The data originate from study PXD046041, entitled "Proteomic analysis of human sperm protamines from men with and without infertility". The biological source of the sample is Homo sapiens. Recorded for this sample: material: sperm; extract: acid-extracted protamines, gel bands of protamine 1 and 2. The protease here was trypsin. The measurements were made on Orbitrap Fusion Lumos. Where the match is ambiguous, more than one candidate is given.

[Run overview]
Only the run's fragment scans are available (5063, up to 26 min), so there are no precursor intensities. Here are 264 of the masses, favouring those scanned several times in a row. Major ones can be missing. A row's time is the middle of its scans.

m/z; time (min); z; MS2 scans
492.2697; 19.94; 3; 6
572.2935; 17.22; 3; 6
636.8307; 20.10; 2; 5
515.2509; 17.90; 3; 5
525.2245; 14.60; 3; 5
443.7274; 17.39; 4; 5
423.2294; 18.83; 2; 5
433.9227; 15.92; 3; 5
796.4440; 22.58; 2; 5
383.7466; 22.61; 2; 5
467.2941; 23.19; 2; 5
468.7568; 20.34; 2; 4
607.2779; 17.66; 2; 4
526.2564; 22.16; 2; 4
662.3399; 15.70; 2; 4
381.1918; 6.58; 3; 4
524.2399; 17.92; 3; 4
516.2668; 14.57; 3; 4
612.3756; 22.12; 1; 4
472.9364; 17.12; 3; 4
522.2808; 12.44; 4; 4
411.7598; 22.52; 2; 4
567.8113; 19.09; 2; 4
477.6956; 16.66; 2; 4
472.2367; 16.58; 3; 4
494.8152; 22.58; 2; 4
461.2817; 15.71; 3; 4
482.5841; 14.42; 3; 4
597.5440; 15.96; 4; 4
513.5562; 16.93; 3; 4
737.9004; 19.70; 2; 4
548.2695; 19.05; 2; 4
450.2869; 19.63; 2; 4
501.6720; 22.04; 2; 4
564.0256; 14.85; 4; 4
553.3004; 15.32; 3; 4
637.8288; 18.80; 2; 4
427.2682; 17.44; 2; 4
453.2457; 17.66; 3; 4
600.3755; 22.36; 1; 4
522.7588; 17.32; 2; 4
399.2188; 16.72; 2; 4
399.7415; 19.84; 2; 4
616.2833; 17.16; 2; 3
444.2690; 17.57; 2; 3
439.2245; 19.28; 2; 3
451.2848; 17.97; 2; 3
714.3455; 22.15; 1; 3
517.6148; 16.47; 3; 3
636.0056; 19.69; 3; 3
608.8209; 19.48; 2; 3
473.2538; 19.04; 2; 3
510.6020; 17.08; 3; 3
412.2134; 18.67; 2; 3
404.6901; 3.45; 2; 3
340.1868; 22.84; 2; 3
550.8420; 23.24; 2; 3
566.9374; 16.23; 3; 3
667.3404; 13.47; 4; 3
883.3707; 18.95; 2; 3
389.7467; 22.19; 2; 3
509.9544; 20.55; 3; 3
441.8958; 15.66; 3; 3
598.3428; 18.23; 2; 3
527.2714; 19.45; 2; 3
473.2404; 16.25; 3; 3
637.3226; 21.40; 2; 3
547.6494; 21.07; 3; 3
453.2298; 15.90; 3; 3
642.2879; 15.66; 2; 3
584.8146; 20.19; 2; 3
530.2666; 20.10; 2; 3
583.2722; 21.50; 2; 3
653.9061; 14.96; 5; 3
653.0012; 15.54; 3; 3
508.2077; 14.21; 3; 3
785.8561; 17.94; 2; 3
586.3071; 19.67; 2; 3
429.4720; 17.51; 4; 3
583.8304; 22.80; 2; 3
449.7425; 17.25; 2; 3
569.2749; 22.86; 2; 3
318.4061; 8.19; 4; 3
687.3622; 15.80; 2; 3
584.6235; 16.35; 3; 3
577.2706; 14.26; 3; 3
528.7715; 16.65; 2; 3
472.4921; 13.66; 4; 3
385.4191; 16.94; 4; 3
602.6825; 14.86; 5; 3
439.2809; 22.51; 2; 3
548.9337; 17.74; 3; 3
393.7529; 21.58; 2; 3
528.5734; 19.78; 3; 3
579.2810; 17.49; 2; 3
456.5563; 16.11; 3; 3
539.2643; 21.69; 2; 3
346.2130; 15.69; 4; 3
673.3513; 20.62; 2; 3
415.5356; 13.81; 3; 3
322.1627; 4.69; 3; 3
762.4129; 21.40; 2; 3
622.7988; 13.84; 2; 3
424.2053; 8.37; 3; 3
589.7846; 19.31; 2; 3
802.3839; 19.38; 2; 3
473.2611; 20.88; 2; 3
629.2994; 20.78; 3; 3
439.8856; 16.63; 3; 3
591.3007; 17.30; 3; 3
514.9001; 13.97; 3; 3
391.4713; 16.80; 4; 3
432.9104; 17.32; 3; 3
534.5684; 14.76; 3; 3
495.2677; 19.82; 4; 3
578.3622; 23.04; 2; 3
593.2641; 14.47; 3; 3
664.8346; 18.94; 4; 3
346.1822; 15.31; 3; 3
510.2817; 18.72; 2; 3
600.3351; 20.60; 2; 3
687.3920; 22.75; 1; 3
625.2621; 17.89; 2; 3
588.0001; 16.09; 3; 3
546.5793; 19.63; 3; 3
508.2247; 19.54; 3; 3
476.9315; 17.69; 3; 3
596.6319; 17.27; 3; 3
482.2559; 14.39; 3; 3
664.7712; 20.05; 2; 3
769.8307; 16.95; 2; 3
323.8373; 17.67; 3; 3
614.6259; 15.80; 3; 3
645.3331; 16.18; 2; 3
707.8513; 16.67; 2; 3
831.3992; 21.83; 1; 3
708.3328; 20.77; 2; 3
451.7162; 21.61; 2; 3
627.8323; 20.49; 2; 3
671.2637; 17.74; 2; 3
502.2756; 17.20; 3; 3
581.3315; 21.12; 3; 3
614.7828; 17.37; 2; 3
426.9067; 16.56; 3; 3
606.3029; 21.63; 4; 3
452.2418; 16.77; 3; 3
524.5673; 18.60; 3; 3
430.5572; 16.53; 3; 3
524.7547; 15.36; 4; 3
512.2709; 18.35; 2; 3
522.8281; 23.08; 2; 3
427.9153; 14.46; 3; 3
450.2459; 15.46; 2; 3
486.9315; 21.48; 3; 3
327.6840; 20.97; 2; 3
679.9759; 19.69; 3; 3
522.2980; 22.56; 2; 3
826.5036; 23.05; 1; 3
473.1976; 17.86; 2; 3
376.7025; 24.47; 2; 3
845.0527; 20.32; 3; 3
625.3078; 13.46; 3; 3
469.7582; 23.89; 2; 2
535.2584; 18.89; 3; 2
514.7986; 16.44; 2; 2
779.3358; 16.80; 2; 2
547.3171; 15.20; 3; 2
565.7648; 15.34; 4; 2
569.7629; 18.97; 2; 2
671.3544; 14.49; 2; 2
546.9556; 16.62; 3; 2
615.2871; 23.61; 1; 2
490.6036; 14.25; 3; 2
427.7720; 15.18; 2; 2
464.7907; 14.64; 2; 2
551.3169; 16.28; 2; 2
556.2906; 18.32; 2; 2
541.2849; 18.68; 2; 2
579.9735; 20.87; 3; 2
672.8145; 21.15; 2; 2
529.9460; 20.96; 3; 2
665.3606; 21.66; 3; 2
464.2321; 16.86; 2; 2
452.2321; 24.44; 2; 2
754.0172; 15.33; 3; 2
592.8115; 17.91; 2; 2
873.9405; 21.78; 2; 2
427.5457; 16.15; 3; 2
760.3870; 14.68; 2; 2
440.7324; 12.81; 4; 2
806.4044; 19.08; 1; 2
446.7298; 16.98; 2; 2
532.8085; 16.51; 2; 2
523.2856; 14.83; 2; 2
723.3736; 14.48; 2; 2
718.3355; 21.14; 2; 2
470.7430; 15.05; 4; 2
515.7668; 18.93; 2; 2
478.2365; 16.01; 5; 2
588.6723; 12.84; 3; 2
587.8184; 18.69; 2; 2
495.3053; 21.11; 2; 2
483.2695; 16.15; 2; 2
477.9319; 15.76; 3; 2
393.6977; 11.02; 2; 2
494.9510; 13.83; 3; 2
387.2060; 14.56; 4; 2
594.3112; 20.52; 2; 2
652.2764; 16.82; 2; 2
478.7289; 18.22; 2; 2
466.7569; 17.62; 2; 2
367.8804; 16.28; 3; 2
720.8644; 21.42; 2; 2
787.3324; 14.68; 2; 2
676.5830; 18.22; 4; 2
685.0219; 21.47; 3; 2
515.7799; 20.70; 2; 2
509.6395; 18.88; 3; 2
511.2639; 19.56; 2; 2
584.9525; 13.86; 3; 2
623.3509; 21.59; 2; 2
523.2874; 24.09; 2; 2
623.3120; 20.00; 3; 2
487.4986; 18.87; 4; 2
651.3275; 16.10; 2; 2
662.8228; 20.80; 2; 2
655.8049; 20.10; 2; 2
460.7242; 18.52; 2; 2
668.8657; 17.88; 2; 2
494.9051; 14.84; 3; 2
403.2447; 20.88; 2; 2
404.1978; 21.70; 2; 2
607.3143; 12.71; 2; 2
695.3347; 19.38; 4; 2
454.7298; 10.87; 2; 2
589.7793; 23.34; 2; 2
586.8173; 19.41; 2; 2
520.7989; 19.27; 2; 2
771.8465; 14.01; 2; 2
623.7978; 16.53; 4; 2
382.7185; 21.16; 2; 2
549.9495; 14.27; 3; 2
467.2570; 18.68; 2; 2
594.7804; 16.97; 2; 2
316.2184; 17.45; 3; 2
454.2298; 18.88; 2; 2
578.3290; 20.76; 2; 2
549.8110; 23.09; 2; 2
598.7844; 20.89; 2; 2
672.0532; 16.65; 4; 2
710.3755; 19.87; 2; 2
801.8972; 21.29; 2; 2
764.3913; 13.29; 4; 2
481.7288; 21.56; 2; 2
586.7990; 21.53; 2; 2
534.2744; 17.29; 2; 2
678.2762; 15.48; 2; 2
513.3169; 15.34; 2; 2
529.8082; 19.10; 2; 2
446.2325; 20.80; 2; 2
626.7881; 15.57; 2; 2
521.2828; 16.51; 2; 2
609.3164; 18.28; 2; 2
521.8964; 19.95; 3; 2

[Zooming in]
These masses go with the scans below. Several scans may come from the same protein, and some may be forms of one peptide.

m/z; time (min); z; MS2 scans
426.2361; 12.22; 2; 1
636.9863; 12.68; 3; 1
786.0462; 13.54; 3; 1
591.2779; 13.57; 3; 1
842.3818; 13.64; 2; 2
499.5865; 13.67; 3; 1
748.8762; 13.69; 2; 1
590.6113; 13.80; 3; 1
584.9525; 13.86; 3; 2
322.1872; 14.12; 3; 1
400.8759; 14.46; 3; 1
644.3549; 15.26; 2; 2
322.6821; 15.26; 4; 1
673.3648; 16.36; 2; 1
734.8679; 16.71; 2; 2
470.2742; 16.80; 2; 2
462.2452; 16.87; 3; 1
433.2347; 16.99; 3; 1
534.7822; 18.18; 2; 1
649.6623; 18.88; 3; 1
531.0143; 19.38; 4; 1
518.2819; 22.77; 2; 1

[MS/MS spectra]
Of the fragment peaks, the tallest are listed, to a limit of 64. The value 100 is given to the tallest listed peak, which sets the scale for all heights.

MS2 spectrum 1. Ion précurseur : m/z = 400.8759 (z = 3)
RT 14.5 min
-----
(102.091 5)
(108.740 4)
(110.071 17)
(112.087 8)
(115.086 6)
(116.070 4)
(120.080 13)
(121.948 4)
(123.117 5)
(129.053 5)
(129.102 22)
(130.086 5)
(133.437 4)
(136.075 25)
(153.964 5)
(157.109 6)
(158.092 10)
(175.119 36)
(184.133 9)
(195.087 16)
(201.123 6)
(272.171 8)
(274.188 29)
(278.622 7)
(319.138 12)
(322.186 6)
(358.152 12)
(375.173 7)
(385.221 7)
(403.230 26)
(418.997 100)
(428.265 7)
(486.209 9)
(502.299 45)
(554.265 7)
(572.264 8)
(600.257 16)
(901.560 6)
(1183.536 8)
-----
ID: GHYQNVVEVR
How sure: very strong, 99%
From: Semenogelin-1 (SEMG1, P04279)
Assigned peaks:
110.071 imm. H
112.087 imm. R-NH3
136.075 imm. Y
157.109 y1-H2O
158.092 y1-NH3
175.119 y1
195.087 b2
274.188 y2
358.152 b3
385.221 y3-H2O
403.230 y3
486.209 b4
502.299 y4
600.257 b5

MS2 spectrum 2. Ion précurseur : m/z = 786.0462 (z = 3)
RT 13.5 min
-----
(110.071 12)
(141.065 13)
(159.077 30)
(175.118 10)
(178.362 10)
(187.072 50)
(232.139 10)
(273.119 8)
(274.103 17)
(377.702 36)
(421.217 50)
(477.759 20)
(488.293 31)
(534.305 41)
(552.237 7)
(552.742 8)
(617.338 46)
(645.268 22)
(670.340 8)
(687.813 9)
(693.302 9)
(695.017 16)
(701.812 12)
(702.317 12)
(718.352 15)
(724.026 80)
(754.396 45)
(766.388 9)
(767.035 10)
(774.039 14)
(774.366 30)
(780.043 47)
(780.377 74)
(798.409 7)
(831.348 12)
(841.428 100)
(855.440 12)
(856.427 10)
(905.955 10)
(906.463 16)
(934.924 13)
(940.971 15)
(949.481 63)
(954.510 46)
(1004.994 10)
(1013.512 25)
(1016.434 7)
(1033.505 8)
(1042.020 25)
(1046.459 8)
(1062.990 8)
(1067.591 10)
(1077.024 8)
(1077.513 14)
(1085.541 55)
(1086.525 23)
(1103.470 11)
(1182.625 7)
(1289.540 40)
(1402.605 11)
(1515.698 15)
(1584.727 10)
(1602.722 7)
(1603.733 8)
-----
ID: GESGQSTNREQDLLSHEQKGR
How sure: very strong, 99%
From: Semenogelin-1 (SEMG1, P04279)
Assigned peaks:
110.071 imm. H
159.077 a2
175.118 y1
187.072 b2
232.139 y2
273.119 internal-SGQ
274.103 b3
377.702 y6^2
421.217 y7^2
477.759 y8^2
488.293 y4
534.305 y9^2
617.338 y5
645.268 b12^2
693.302 b13-NH3^2
695.017 y18^3
701.812 b13^2
702.317 b13^2 isotope
724.026 y19^3
754.396 y6
767.035 y20^3
780.043 precursor-H2O^3
780.377 precursor-NH3^3
798.409 y13^2
841.428 y7
855.440 y14^2
905.955 y15^2
906.463 y15^2 isotope
934.924 b17^2
940.971 y16-NH3^2
949.481 y16^2
954.510 y8
1004.994 y17-NH3^2
1013.512 y17^2
1033.505 y18-NH3^2
1042.020 y18^2
1046.459 b10
1062.990 b19^2
1067.591 y9
1077.024 y19-NH3^2
1085.541 y19^2
1182.625 y10
1289.540 b12
1402.605 b13
1515.698 b14
1584.727 b15-H2O
1602.722 b15
1603.733 b15 isotope

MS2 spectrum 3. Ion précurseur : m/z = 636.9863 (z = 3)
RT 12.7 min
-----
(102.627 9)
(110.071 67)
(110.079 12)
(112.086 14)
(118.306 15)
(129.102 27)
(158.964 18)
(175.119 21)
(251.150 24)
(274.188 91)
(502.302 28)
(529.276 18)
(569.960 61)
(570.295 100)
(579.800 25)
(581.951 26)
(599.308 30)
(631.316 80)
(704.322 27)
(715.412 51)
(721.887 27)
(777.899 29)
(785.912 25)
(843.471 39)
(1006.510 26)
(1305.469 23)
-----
Compared with scan 1, the neutral mass is about 708.33 Da heavier. Recurring here: that scan's y1, y2 and y4.
ID: NSHQNKGHYQNVVEVR
How sure: strong, 90%
From: Semenogelin-1 (SEMG1, P04279)
Assigned peaks:
110.071 imm. H
112.086 imm. R-NH3
175.119 y1
274.188 y2
502.302 y4
569.960 y14^3
570.295 y14^3 isotope
631.316 precursor-NH3^3
704.322 b12^2
715.412 y6
721.887 y12^2
785.912 y13^2
843.471 y7

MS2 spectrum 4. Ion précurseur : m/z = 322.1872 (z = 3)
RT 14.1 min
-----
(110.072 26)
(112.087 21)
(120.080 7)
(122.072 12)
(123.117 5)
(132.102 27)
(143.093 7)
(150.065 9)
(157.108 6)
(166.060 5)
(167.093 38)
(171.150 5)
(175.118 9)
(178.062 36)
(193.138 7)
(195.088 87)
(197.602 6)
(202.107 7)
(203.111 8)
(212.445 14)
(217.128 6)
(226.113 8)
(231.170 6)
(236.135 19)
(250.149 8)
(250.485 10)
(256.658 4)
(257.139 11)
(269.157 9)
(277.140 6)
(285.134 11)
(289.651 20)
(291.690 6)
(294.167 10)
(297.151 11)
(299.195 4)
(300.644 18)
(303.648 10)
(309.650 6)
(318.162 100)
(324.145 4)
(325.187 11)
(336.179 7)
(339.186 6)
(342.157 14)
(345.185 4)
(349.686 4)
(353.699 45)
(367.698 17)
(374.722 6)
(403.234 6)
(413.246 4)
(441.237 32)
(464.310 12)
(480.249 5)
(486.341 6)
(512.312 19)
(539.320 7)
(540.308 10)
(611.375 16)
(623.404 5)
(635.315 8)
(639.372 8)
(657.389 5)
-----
ID: GHFHRVVI
How sure: very strong, 98%
From: Semenogelin-1 (SEMG1, P04279)
Assigned peaks:
110.072 imm. H
112.087 imm. R-NH3
120.080 imm. F
132.102 y1
167.093 a2
195.088 b2
231.170 y2
309.650 b5-NH3^2
318.162 b5^2
324.145 b3-H2O
342.157 b3
367.698 b6^2
441.237 internal-FHR
486.341 y4
540.308 internal-FHRV
623.404 y5
635.315 b5

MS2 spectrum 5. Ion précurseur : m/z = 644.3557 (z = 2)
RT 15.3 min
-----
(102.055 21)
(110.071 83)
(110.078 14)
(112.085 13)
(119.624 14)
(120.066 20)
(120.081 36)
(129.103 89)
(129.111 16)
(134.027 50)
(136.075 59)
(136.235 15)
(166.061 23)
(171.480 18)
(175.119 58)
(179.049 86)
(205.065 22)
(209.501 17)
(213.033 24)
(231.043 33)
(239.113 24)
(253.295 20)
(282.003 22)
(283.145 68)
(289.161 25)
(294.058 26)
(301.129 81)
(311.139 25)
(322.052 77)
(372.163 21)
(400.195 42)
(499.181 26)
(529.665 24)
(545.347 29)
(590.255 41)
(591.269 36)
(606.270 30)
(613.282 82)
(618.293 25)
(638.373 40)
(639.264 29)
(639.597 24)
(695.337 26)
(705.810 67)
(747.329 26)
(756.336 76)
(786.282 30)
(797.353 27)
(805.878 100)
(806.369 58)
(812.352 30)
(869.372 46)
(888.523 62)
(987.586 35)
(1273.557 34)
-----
ID: YHVHLHVLGGR
How sure: very strong, 98%
From: Adenosine 5'-monophosphoramidase HINT1 (HINT1, P49773)
Assigned peaks:
110.071 imm. H
136.075 imm. Y
175.119 y1
289.161 y3
301.129 b2
400.195 b3
638.373 y6
888.523 y8
987.586 y9

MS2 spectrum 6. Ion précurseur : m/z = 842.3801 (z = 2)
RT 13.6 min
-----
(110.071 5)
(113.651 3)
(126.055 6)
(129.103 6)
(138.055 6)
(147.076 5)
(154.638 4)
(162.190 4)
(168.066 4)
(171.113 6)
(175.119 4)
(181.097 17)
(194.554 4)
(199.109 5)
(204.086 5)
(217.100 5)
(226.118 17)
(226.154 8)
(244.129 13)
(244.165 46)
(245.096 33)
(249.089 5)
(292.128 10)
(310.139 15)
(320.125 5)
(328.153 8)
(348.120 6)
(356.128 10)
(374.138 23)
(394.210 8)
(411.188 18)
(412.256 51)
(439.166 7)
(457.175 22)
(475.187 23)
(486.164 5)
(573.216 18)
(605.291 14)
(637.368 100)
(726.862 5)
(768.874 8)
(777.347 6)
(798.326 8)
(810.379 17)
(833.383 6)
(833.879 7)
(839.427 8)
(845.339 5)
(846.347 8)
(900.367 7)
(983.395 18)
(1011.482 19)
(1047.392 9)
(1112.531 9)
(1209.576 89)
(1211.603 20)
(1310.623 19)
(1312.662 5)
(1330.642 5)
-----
ID: M[Oxidation]PETPTGDSDPQPAPK
How sure: very strong, 98%
From: Sperm protein associated with the nucleus on the X chromosome B1 (SPANXB1, Q9NS25) (or a close relative)
Assigned peaks:
129.103 y1-H2O
171.113 internal-TP-CO
181.097 b2-CH4SO
199.109 internal-TP
217.100 a2
226.118 internal-PQ
226.154 y2-H2O
244.165 y2
245.096 b2
310.139 b3-CH4SO
328.153 internal-PET
356.128 b3-H2O
374.138 b3
394.210 internal-PQPA
411.188 b4-CH4SO
412.256 y4
457.175 b4-H2O
475.187 b4
573.216 internal-PTGDSD
605.291 y12^2
637.368 y6
810.379 precursor-CH4SO^2
833.383 precursor-H2O^2
833.879 precursor-H2O^2 isotope
839.427 y8
845.339 b8
983.395 b10-CH4SO
1011.482 y10
1047.392 b10
1112.531 y11
1209.576 y12
1310.623 y13

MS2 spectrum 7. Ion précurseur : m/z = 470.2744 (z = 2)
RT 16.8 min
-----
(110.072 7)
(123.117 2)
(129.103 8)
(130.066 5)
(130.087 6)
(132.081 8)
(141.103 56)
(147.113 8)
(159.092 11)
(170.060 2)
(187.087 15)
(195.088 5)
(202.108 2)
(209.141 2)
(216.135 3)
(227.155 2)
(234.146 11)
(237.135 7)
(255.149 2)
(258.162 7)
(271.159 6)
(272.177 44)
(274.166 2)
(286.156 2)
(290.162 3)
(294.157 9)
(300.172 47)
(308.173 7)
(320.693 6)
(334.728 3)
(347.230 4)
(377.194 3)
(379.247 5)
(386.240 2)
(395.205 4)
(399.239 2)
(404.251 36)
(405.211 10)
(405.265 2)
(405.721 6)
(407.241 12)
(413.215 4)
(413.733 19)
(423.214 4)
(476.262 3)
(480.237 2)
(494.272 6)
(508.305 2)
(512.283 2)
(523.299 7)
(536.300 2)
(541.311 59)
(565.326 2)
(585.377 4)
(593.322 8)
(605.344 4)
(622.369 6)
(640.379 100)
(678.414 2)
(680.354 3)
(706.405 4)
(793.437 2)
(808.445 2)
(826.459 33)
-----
ID: LWVHGLSK
How sure: very strong, 99%
From: Semenogelin-1 (SEMG1, P04279) (or a close relative)
Assigned peaks:
110.072 imm. H
129.103 y1-H2O
130.087 y1-NH3
147.113 y1
159.092 imm. W
195.088 internal-HG
209.141 internal-VH-CO
216.135 y2-H2O
234.146 y2
237.135 internal-VH
258.162 internal-WV-CO
271.159 y5^2
272.177 a2
286.156 internal-WV
294.157 internal-VHG
300.172 b2
308.173 internal-HGL
320.693 y6^2
347.230 y3
386.240 y4-H2O
395.205 internal-HGLS
399.239 b3
404.251 y4
407.241 internal-VHGL
413.733 y7^2
423.214 internal-WVH
480.237 internal-WVHG
508.305 a4
523.299 y5-H2O
536.300 b4
541.311 y5
565.326 a5
593.322 b5
622.369 y6-H2O
640.379 y6
678.414 a6
706.405 b6
793.437 b7
808.445 y7-H2O
826.459 y7

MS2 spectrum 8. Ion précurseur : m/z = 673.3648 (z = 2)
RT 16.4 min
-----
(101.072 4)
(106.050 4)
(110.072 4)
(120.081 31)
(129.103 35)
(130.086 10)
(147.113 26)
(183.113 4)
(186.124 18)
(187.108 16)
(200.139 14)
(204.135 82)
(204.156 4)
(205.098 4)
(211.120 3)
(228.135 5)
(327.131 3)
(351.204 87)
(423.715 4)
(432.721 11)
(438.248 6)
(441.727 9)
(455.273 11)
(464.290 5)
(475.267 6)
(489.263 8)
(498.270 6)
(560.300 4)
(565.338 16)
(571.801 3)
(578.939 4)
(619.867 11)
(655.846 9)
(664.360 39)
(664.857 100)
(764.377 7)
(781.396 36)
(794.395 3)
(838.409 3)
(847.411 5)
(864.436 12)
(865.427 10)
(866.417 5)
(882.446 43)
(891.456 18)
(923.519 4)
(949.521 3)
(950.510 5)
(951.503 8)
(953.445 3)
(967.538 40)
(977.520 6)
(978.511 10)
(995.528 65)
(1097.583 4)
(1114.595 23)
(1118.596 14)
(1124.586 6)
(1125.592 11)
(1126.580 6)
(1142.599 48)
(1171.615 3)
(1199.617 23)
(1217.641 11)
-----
ID: QVARPGGDTIFGK
How sure: very strong, 99%
From: Adenosine 5'-monophosphoramidase HINT1 (HINT1, P49773)
Assigned peaks:
101.072 a1
120.081 imm. F
129.103 y1-H2O
130.086 y1-NH3
147.113 y1
186.124 y2-H2O
187.108 y2-NH3
200.139 a2
204.135 y2
205.098 internal-FG
228.135 b2
327.131 internal-PGGD
351.204 y3
432.721 b9-H2O^2
438.248 b4-NH3
441.727 b9^2
455.273 b4
464.290 y4
489.263 b10-H2O^2
498.270 b10^2
565.338 y5
571.801 b11^2
664.360 precursor-H2O^2
664.857 precursor-NH3^2
764.377 b8-NH3
781.396 b8
794.395 y8
864.436 b9-H2O
865.427 b9-NH3
882.446 b9
891.456 y9
967.538 a10
977.520 b10-H2O
978.511 b10-NH3
995.528 b10
1114.595 a11
1118.596 y11
1124.586 b11-H2O
1142.599 b11
1199.617 b12

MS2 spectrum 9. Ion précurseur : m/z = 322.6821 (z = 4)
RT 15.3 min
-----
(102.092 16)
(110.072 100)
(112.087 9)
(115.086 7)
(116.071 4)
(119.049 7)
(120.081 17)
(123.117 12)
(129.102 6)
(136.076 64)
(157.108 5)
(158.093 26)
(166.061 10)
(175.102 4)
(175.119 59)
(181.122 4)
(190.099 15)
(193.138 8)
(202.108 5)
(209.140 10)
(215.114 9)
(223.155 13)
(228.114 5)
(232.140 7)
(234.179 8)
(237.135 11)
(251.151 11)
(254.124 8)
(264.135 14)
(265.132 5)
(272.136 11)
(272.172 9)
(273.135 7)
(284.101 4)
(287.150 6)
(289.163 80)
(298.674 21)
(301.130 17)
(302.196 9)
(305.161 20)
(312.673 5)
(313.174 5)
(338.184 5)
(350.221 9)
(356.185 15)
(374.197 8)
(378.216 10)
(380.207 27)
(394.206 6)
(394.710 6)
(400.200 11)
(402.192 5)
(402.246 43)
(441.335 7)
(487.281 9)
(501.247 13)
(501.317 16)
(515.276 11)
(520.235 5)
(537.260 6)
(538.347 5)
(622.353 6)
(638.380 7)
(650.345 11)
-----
Same neutral mass as scan 5, at another charge and at about the same time. Shared peaks include scan 5's b2, b3, y1, y3 and y6.
ID: YHVHLHVLGGR
How sure: very strong, 99%
From: Adenosine 5'-monophosphoramidase HINT1 (HINT1, P49773)
Assigned peaks:
110.072 imm. H
112.087 imm. R-NH3
136.076 imm. Y
157.108 y1-H2O
158.093 y1-NH3
175.119 y1
209.140 internal-HV-CO
215.114 y2-NH3
223.155 internal-HL-CO
232.140 y2
237.135 internal-HV
251.151 internal-HL
272.136 y3-NH3
273.135 a2
289.163 y3
301.130 b2
350.221 internal-VHL
374.197 internal-HVH
394.206 b6^2
394.710 b6^2 isotope
400.200 b3
402.246 y4
487.281 internal-HVHL
501.317 y5
537.260 b4
622.353 a5
638.380 y6
650.345 b5

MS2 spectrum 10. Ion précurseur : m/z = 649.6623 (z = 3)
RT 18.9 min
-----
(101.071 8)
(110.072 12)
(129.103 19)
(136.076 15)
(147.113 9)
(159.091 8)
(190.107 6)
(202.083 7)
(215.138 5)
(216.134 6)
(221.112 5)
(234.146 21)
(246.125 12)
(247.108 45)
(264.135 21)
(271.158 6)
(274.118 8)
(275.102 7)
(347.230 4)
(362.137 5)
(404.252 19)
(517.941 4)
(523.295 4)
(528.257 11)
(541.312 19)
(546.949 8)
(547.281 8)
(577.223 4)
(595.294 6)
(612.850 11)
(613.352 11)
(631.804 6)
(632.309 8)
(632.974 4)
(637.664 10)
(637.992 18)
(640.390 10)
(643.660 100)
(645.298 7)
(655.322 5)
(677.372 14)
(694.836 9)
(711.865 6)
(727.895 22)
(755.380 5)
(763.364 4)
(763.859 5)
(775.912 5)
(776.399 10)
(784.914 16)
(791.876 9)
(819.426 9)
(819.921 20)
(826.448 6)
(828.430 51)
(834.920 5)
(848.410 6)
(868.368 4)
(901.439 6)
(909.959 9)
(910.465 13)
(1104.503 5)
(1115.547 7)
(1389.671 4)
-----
Compared with scan 7, the neutral mass is about 1007.43 Da heavier. Recurring here: that scan's y1, y2, y3, y4, y5, y5^2, y6 and y7.
ID: QYSNTEERLWVHGLSK
How sure: very strong, 99%
From: Semenogelin-1 (SEMG1, P04279)
Assigned peaks:
101.071 a1
110.072 imm. H
129.103 y1-H2O
136.076 imm. Y
147.113 y1
159.091 imm. W
202.083 internal-SN
216.134 y2-H2O
234.146 y2
264.135 a2
271.158 y5^2
274.118 b2-H2O
275.102 b2-NH3
347.230 y3
362.137 b3-NH3
404.252 y4
523.295 y5-H2O
541.312 y5
577.223 b5-NH3
612.850 y10^2
613.352 y10^2 isotope
640.390 y6
643.660 precursor-H2O^3
645.298 b10-H2O^2
677.372 y11^2
694.836 b11-H2O^2
727.895 y12^2
763.364 b12-H2O^2
763.859 b12-NH3^2
775.912 y13-H2O^2
776.399 y13-NH3^2
784.914 y13^2
791.876 b13-H2O^2
819.426 y14-H2O^2
819.921 y14-NH3^2
826.448 y7
828.430 y14^2
848.410 b14-H2O^2
901.439 y15-NH3^2
909.959 y15^2
910.465 y15^2 isotope
1104.503 b9-NH3

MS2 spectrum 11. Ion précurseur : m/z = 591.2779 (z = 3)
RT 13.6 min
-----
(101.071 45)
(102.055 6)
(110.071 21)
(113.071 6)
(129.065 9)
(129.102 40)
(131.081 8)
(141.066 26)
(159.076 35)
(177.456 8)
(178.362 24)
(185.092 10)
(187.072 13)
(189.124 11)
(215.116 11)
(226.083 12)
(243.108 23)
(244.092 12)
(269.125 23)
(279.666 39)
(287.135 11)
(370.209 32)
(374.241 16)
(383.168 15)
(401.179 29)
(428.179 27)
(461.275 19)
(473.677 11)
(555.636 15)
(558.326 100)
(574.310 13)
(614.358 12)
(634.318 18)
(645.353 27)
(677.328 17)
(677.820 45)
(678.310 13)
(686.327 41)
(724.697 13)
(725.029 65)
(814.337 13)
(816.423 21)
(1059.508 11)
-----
ID: GTQNPSQDQGNSPSGKGI
How sure: weak, 50%
Runners-up: GTQNPSQDQGNSPSGKGL (weak, 50%)
The sequence fits with Ile and with Leu.
From: Semenogelin-1 (SEMG1, P04279) (or a close relative)
Assigned peaks (top candidate):
101.071 imm. Q
131.081 a2
141.066 b2-H2O
159.076 b2
185.092 internal-PS
189.124 y2
215.116 internal-QN-CO
243.108 internal-QN
244.092 internal-QD
269.125 b3-H2O
279.666 y6^2
287.135 b3
370.209 internal-PSGK
374.241 y4
383.168 b4-H2O
401.179 b4
428.179 internal-PSQD
461.275 y5
558.326 y6
645.353 y7
677.328 y14-H2O^2
677.820 y14-NH3^2
686.327 y14^2
816.423 y9
1059.508 y11

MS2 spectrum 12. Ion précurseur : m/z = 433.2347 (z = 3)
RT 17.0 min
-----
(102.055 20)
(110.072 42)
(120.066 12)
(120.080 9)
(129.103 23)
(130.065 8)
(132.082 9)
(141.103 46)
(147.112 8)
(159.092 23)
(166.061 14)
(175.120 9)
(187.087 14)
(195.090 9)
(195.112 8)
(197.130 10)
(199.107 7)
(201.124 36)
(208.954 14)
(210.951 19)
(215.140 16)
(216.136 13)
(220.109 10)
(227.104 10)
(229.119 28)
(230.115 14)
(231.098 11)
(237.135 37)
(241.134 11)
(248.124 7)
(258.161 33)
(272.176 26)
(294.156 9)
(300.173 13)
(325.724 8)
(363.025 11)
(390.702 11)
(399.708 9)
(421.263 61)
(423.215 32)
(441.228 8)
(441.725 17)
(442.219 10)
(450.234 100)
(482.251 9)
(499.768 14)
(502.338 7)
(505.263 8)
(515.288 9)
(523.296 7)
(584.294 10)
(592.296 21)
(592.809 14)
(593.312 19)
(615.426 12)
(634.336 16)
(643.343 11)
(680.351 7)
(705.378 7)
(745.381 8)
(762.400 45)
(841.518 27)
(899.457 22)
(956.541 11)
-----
Compared with scan 7, this peptide measures about 358.15 Da heavier. Recurring here: that scan's b2. Moved by the same mass: scan 7's y1 to 505.263 (y4 here), y2 to 592.296 (y5 here), y3 to 705.378 (y6 here), y4 to 762.400 (y7 here), y5 to 899.457 (y8 here).
ID: LWVHGLSKEQT
How sure: very strong, 99%
From: Semenogelin-1 (SEMG1, P04279)
Assigned peaks:
102.055 y1-H2O
110.072 imm. H
120.066 y1
159.092 imm. W
195.090 internal-HG
201.124 internal-LS
216.136 internal-SK
230.115 y2-H2O
231.098 y2-NH3
237.135 internal-VH
248.124 y2
272.176 a2
294.156 internal-VHG
300.173 b2
423.215 internal-WVH
441.228 y8-H2O^2
441.725 y8-NH3^2
450.234 y8^2
499.768 y9^2
505.263 y4
584.294 y10-NH3^2
592.296 y5
592.809 y10^2
593.312 y10^2 isotope
705.378 y6
745.381 y7-NH3
762.400 y7
899.457 y8

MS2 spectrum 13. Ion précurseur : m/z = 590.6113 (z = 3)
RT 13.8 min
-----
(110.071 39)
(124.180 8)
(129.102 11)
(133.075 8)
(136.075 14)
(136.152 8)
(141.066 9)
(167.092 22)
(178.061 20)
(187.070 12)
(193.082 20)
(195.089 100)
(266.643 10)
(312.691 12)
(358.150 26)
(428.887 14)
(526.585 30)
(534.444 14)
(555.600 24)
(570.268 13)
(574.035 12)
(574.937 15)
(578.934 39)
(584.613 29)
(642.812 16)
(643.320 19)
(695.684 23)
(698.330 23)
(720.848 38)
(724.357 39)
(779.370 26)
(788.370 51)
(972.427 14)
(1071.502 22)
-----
Compared with scan 1, the neutral mass is about 569.21 Da heavier. Recurring here: that scan's b2 and b3. Shifted by that mass: scan 1's y3 to 972.427 (y8 here), y4 to 1071.502 (y9 here).
ID: GHYQNVVEVREEHSS
How sure: very strong, 99%
From: Semenogelin-1 (SEMG1, P04279)
Assigned peaks:
110.071 imm. H
136.075 imm. Y
167.092 a2
193.082 y2
195.089 b2
358.150 b3
584.613 precursor-H2O^3
642.812 y11^2
643.320 y11^2 isotope
698.330 y12-NH3^2
720.848 b12^2
779.370 y13-H2O^2
788.370 y13^2
972.427 y8
1071.502 y9

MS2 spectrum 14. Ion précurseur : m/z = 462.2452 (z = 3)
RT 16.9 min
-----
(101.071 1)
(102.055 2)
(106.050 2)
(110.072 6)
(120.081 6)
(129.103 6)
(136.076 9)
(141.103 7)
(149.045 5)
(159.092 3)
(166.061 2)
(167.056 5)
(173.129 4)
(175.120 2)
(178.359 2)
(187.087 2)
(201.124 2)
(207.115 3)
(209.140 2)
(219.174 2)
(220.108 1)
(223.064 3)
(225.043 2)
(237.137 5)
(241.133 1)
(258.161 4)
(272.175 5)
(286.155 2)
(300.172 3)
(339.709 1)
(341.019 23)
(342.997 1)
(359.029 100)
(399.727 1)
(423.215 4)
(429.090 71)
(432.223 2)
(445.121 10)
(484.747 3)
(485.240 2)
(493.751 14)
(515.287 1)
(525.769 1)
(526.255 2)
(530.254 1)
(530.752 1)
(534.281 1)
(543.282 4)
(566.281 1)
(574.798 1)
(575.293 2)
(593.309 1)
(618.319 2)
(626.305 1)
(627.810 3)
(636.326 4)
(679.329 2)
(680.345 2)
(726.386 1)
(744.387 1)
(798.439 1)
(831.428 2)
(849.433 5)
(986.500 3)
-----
Against scan 12, this peptide measures about 87.03 Da heavier. Recurring here: that scan's b2. Moved by the same mass, divided by the ion's charge: that scan's y5 to 679.329 (y6 here), y7 to 849.433 (y8 here), y8 to 986.500 (y9 here), y8^2 to 493.751 (y9^2 here), y9^2 to 543.282 (y10^2 here).
ID: LWVHGLSKEQTS
How sure: very strong, 99%
From: Semenogelin-1 (SEMG1, P04279)
Assigned peaks:
101.071 imm. Q
102.055 imm. E
106.050 y1
110.072 imm. H
159.092 imm. W
272.175 a2
300.172 b2
484.747 y9-H2O^2
485.240 y9-NH3^2
493.751 y9^2
534.281 y10-H2O^2
543.282 y10^2
627.810 y11-NH3^2
636.326 y11^2
679.329 y6
831.428 y8-H2O
849.433 y8
986.500 y9

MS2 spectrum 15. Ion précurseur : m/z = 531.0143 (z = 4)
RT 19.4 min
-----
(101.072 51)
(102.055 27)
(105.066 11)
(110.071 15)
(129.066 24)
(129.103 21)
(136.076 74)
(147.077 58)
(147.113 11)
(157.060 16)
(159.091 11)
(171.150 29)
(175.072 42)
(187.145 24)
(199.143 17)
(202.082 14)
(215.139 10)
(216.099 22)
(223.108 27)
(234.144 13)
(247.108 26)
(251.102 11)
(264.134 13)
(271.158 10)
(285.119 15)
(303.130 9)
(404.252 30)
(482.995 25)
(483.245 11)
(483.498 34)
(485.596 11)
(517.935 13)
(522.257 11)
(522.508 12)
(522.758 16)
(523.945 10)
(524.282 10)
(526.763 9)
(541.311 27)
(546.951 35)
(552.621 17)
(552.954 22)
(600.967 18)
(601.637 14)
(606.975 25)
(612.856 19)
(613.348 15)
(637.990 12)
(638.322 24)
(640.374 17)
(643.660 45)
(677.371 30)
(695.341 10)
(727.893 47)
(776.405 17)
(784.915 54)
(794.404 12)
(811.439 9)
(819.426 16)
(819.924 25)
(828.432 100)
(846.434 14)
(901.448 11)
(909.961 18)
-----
Against scan 10, the neutral mass is about 174.06 Da heavier. Shared peaks include scan 10's y5, y5^2, y10^2, y11^2, y12^2, y13^2, y14^2 and y15^2.
ID: SSQYSNTEERLWVHGLSK
How sure: very strong, 99%
From: Semenogelin-1 (SEMG1, P04279)
Assigned peaks:
101.072 imm. Q
102.055 imm. E
110.071 imm. H
129.103 y1-H2O
136.076 imm. Y
147.077 a2
147.113 y1
157.060 b2-H2O
159.091 imm. W
175.072 b2
202.082 internal-SN
216.099 internal-SQ
223.108 internal-YS-CO
234.144 y2
251.102 internal-YS
271.158 y5^2
285.119 b3-H2O
303.130 b3
404.252 y4
485.596 y12^3
524.282 y5-NH3
526.763 precursor-NH3^4
541.311 y5
552.621 y14^3
552.954 y14^3 isotope
606.975 y15^3
612.856 y10^2
640.374 y6
677.371 y11^2
727.893 y12^2
776.405 y13-NH3^2
784.915 y13^2
819.426 y14-H2O^2
819.924 y14-NH3^2
828.432 y14^2
901.448 y15-NH3^2
909.961 y15^2

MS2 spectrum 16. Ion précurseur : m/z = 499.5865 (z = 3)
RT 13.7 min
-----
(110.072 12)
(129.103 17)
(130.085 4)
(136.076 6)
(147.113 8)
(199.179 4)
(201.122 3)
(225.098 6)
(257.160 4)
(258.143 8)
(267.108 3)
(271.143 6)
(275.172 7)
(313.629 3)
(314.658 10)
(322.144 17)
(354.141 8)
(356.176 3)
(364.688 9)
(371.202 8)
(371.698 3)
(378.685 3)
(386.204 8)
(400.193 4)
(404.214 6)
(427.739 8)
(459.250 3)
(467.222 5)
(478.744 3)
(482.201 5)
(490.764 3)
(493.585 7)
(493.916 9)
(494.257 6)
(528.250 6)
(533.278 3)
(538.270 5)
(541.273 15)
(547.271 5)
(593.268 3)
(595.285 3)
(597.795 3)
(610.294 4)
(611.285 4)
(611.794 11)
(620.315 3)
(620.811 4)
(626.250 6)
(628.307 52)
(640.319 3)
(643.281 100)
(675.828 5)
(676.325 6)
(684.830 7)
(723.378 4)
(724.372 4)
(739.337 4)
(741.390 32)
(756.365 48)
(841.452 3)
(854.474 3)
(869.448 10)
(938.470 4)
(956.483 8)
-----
ID: NREQDLLSHEQK
How sure: very strong, 99%
From: Semenogelin-1 (SEMG1, P04279)
Assigned peaks:
110.072 imm. H
129.103 y1-H2O
130.085 y1-NH3
147.113 y1
201.122 internal-LS
225.098 internal-SH
257.160 y2-H2O
258.143 y2-NH3
267.108 internal-HE
271.143 y4^2
275.172 y2
313.629 b5-NH3^2
314.658 y5^2
322.144 b5^2
354.141 internal-SHE
371.202 y6^2
378.685 b6^2
386.204 y3-H2O
400.193 b3
404.214 y3
427.739 y7^2
467.222 internal-LSHE
478.744 b8^2
482.201 internal-SHEQ
493.585 precursor-H2O^3
493.916 precursor-NH3^3
528.250 b4
538.270 b9-H2O^2
541.273 y4
547.271 b9^2
610.294 y5-H2O
611.285 y5-NH3
611.794 b10^2
626.250 b5-NH3
628.307 y5
643.281 b5
675.828 b11^2
676.325 b11^2 isotope
723.378 y6-H2O
739.337 b6-NH3
741.390 y6
756.365 b6
841.452 a7
854.474 y7
869.448 b7
938.470 b8-H2O
956.483 b8

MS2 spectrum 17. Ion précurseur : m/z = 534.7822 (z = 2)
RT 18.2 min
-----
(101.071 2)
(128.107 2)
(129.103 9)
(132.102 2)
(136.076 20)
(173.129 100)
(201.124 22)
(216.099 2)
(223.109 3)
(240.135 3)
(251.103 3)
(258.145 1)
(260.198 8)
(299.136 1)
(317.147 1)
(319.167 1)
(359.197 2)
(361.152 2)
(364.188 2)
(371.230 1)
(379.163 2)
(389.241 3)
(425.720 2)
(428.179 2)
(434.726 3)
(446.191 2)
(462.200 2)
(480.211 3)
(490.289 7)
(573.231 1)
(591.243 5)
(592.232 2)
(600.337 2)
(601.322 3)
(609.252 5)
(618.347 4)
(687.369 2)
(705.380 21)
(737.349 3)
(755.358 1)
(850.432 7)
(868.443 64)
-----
ID: SIYSQTEKL
How sure: very strong, 99%
From: Semenogelin-1 (SEMG1, P04279)
Assigned peaks:
101.071 imm. Q
132.102 y1
136.076 imm. Y
173.129 a2
201.124 b2
216.099 internal-SQ
223.109 internal-YS-CO
240.135 internal-EK-H2O
251.103 internal-YS
258.145 internal-EK
260.198 y2
299.136 internal-SQT-H2O
317.147 internal-SQT
359.197 internal-TEK
361.152 internal-YSQ-H2O
364.188 b3
371.230 y3-H2O
379.163 internal-YSQ
389.241 y3
425.720 y7-H2O^2
434.726 y7^2
446.191 internal-SQTE
480.211 internal-YSQT
490.289 y4
600.337 y5-H2O
601.322 y5-NH3
618.347 y5
687.369 y6-H2O
705.380 y6
850.432 y7-H2O
868.443 y7

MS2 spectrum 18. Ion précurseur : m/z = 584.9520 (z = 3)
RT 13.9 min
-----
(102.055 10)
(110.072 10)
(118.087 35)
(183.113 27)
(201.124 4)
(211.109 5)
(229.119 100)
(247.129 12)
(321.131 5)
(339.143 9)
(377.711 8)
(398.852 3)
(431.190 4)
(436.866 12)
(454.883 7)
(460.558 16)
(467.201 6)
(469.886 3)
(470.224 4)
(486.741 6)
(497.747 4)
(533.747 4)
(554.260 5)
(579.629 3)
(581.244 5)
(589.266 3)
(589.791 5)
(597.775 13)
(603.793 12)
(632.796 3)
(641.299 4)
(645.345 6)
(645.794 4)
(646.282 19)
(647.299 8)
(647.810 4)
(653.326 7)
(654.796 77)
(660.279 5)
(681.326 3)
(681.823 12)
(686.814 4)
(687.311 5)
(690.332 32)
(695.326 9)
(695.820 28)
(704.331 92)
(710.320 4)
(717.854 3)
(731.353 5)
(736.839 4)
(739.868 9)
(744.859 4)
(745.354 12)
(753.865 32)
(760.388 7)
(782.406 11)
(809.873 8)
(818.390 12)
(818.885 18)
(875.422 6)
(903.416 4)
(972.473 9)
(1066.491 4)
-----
ID: NSHQNKGHYQNVVEV
How sure: very strong, 99%
From: Semenogelin-1 (SEMG1, P04279)
Assigned peaks:
102.055 imm. E
110.072 imm. H
118.087 y1
229.119 y2-H2O
247.129 y2
321.131 b3-H2O
339.143 b3
467.201 b4
533.747 b9^2
581.244 b5
589.266 b10-NH3^2
597.775 b10^2
645.794 b11-H2O^2
646.282 b11-NH3^2
654.796 b11^2
695.326 b12-H2O^2
695.820 b12-NH3^2
704.331 b12^2
744.859 b13-H2O^2
745.354 b13-NH3^2
753.865 b13^2
809.873 b14-NH3^2
818.390 b14^2
818.885 b14^2 isotope
875.422 a8
903.416 b8
1066.491 b9

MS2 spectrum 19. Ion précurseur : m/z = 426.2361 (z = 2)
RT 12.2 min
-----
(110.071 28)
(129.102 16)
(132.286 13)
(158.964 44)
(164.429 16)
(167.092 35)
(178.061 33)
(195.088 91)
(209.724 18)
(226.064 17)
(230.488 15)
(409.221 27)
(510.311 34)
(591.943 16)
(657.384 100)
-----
ID: GHFHRVV
How sure: moderate, 65%
Runners-up: something unlisted (very weak, 35%)
From: Semenogelin-1 (SEMG1, P04279), if the peptide is right
Assigned peaks:
110.071 imm. H
167.092 a2
195.088 b2
510.311 y4
657.384 y5

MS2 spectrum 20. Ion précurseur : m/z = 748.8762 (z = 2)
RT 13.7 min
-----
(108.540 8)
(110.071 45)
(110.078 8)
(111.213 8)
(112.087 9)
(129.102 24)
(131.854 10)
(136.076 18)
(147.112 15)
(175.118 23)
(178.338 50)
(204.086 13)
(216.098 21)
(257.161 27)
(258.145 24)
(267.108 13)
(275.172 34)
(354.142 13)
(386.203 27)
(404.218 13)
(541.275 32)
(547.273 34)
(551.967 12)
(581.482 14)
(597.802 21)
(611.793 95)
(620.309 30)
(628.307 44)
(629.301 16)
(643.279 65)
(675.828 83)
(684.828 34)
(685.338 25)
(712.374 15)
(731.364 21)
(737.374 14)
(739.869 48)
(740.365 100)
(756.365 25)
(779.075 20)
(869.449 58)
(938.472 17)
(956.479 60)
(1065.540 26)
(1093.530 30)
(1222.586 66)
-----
The same neutral mass as scan 16, at another charge and at about the same time. The peaks in common include scan 16's b9^2, b10^2, b11^2, y1, y2, y3, y4 and y5.
ID: NREQDLLSHEQK
How sure: very strong, 98%
From: Semenogelin-1 (SEMG1, P04279)
Assigned peaks:
110.071 imm. H
112.087 imm. R-NH3
129.102 y1-H2O
147.112 y1
257.161 y2-H2O
258.145 y2-NH3
267.108 internal-HE
275.172 y2
354.142 internal-SHE
386.203 y3-H2O
404.218 y3
541.275 y4
547.273 b9^2
611.793 b10^2
628.307 y5
643.279 b5
675.828 b11^2
739.869 precursor-H2O^2
740.365 precursor-NH3^2
756.365 b6
869.449 b7
938.472 b8-H2O
956.479 b8
1065.540 a9
1093.530 b9
1222.586 b10

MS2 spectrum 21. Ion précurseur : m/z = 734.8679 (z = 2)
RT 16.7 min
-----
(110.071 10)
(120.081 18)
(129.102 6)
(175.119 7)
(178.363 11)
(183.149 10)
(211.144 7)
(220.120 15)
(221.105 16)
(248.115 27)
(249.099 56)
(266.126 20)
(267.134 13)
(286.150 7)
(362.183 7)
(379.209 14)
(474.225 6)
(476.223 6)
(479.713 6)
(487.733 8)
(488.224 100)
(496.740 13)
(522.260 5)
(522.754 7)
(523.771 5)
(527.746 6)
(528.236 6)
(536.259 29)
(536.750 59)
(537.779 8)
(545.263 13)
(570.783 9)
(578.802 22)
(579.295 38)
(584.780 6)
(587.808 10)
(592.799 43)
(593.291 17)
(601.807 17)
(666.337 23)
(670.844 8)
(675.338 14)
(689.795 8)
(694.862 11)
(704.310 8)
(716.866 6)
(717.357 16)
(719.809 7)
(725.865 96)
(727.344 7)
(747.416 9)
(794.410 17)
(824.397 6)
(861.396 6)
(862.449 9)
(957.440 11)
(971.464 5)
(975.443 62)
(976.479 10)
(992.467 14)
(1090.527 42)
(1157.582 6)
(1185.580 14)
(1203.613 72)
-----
ID: QHLNNDRNPLFT
How sure: very strong, 99%
From: Semenogelin-1 (SEMG1, P04279)
Assigned peaks:
110.071 imm. H
120.081 imm. F
183.149 internal-PL-CO
211.144 internal-PL
248.115 b2-H2O
249.099 b2-NH3
266.126 b2
267.134 y2
362.183 b3-NH3
379.209 b3
476.223 b4-NH3
487.733 b8-H2O^2
488.224 b8-NH3^2
496.740 b8^2
536.259 b9-H2O^2
536.750 b9-NH3^2
545.263 b9^2
592.799 b10-H2O^2
593.291 b10-NH3^2
601.807 b10^2
666.337 b11-H2O^2
670.844 y11^2
675.338 b11^2
704.310 b6-H2O
725.865 precursor-H2O^2
747.416 y6
861.396 b7-NH3
862.449 y7
975.443 b8-NH3
976.479 y8
992.467 b8
1090.527 y9
1185.580 b10-NH3
1203.613 y10

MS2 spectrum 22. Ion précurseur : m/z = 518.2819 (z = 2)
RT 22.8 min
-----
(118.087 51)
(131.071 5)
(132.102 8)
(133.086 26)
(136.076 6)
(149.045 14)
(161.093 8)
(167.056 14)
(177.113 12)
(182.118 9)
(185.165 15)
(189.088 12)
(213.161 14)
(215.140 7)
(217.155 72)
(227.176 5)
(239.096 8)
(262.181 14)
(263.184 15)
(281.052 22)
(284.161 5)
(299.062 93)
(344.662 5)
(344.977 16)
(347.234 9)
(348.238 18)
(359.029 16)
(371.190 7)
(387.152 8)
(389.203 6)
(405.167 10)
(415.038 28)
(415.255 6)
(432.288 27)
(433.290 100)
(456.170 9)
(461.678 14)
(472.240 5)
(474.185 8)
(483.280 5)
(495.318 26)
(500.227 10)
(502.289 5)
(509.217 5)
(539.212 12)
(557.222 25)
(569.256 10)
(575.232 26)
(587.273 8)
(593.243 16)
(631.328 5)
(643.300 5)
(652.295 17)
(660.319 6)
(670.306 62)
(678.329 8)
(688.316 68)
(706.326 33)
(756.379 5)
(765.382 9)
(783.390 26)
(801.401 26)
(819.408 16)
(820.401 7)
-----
ID: TSESSTILVV
How sure: very strong, 99%
From: Sperm protein associated with the nucleus on the X chromosome B1 (SPANXB1, Q9NS25) (or a close relative)
Assigned peaks:
118.087 y1
161.093 a2
189.088 b2
217.155 y2
387.152 b4-H2O
389.203 internal-SSTI
405.167 b4
415.255 internal-STIL
474.185 b5-H2O
575.232 b6-H2O
593.243 b6
678.329 a7
688.316 b7-H2O
706.326 b7
801.401 b8-H2O
819.408 b8

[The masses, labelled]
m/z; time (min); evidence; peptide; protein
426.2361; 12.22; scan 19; GHFHRVV (uncertain); SEMG1, if the peptide is right
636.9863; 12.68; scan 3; NSHQNKGHYQNVVEVR; SEMG1
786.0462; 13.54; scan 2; GESGQSTNREQDLLSHEQKGR; SEMG1
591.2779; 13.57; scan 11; GTQNPSQDQGNSPSGKGI (I or L uncertain); SEMG1 (or a close relative)
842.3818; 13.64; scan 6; M[Oxidation]PETPTGDSDPQPAPK; SPANXB1 (or a close relative)
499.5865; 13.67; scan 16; NREQDLLSHEQK; SEMG1
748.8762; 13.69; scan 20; NREQDLLSHEQK; SEMG1
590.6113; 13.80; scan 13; GHYQNVVEVREEHSS; SEMG1
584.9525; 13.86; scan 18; NSHQNKGHYQNVVEV; SEMG1
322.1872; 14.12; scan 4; GHFHRVVI; SEMG1
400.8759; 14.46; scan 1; GHYQNVVEVR; SEMG1
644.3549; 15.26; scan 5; YHVHLHVLGGR; HINT1
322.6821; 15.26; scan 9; YHVHLHVLGGR; HINT1
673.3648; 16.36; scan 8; QVARPGGDTIFGK; HINT1
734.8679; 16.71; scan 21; QHLNNDRNPLFT; SEMG1
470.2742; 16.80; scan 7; LWVHGLSK; SEMG1 (or a close relative)
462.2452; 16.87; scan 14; LWVHGLSKEQTS; SEMG1
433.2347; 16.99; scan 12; LWVHGLSKEQT; SEMG1
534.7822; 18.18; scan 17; SIYSQTEKL; SEMG1
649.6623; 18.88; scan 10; QYSNTEERLWVHGLSK; SEMG1
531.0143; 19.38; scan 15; SSQYSNTEERLWVHGLSK; SEMG1
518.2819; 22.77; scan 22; TSESSTILVV; SPANXB1 (or a close relative)

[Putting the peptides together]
- Scans 1, 2, 3, 4, 7, 10, 11, 12, 13, 14, 15, 16, 17, 18, 20 and 21: 15 peptides of Semenogelin-1 (SEMG1, P04279). These scans cover residues 121-128, 138-177, 212-232, 373-381, 405-425 and 451-462 of its 462 residues. 2 of the peptides could also come from a close relative. Scan 19 may belong here too.
- Scans 5, 8 and 9: 2 peptides of Adenosine 5'-monophosphoramidase HINT1 (HINT1, P49773). These scans cover residues 9-21 and 109-119 of its 126 residues.
- Scans 6 and 22: 2 peptides of Sperm protein associated with the nucleus on the X chromosome B1 (SPANXB1, Q9NS25). These scans cover residues 31-46 and 50-59 of its 103 residues. Each could also come from a close relative.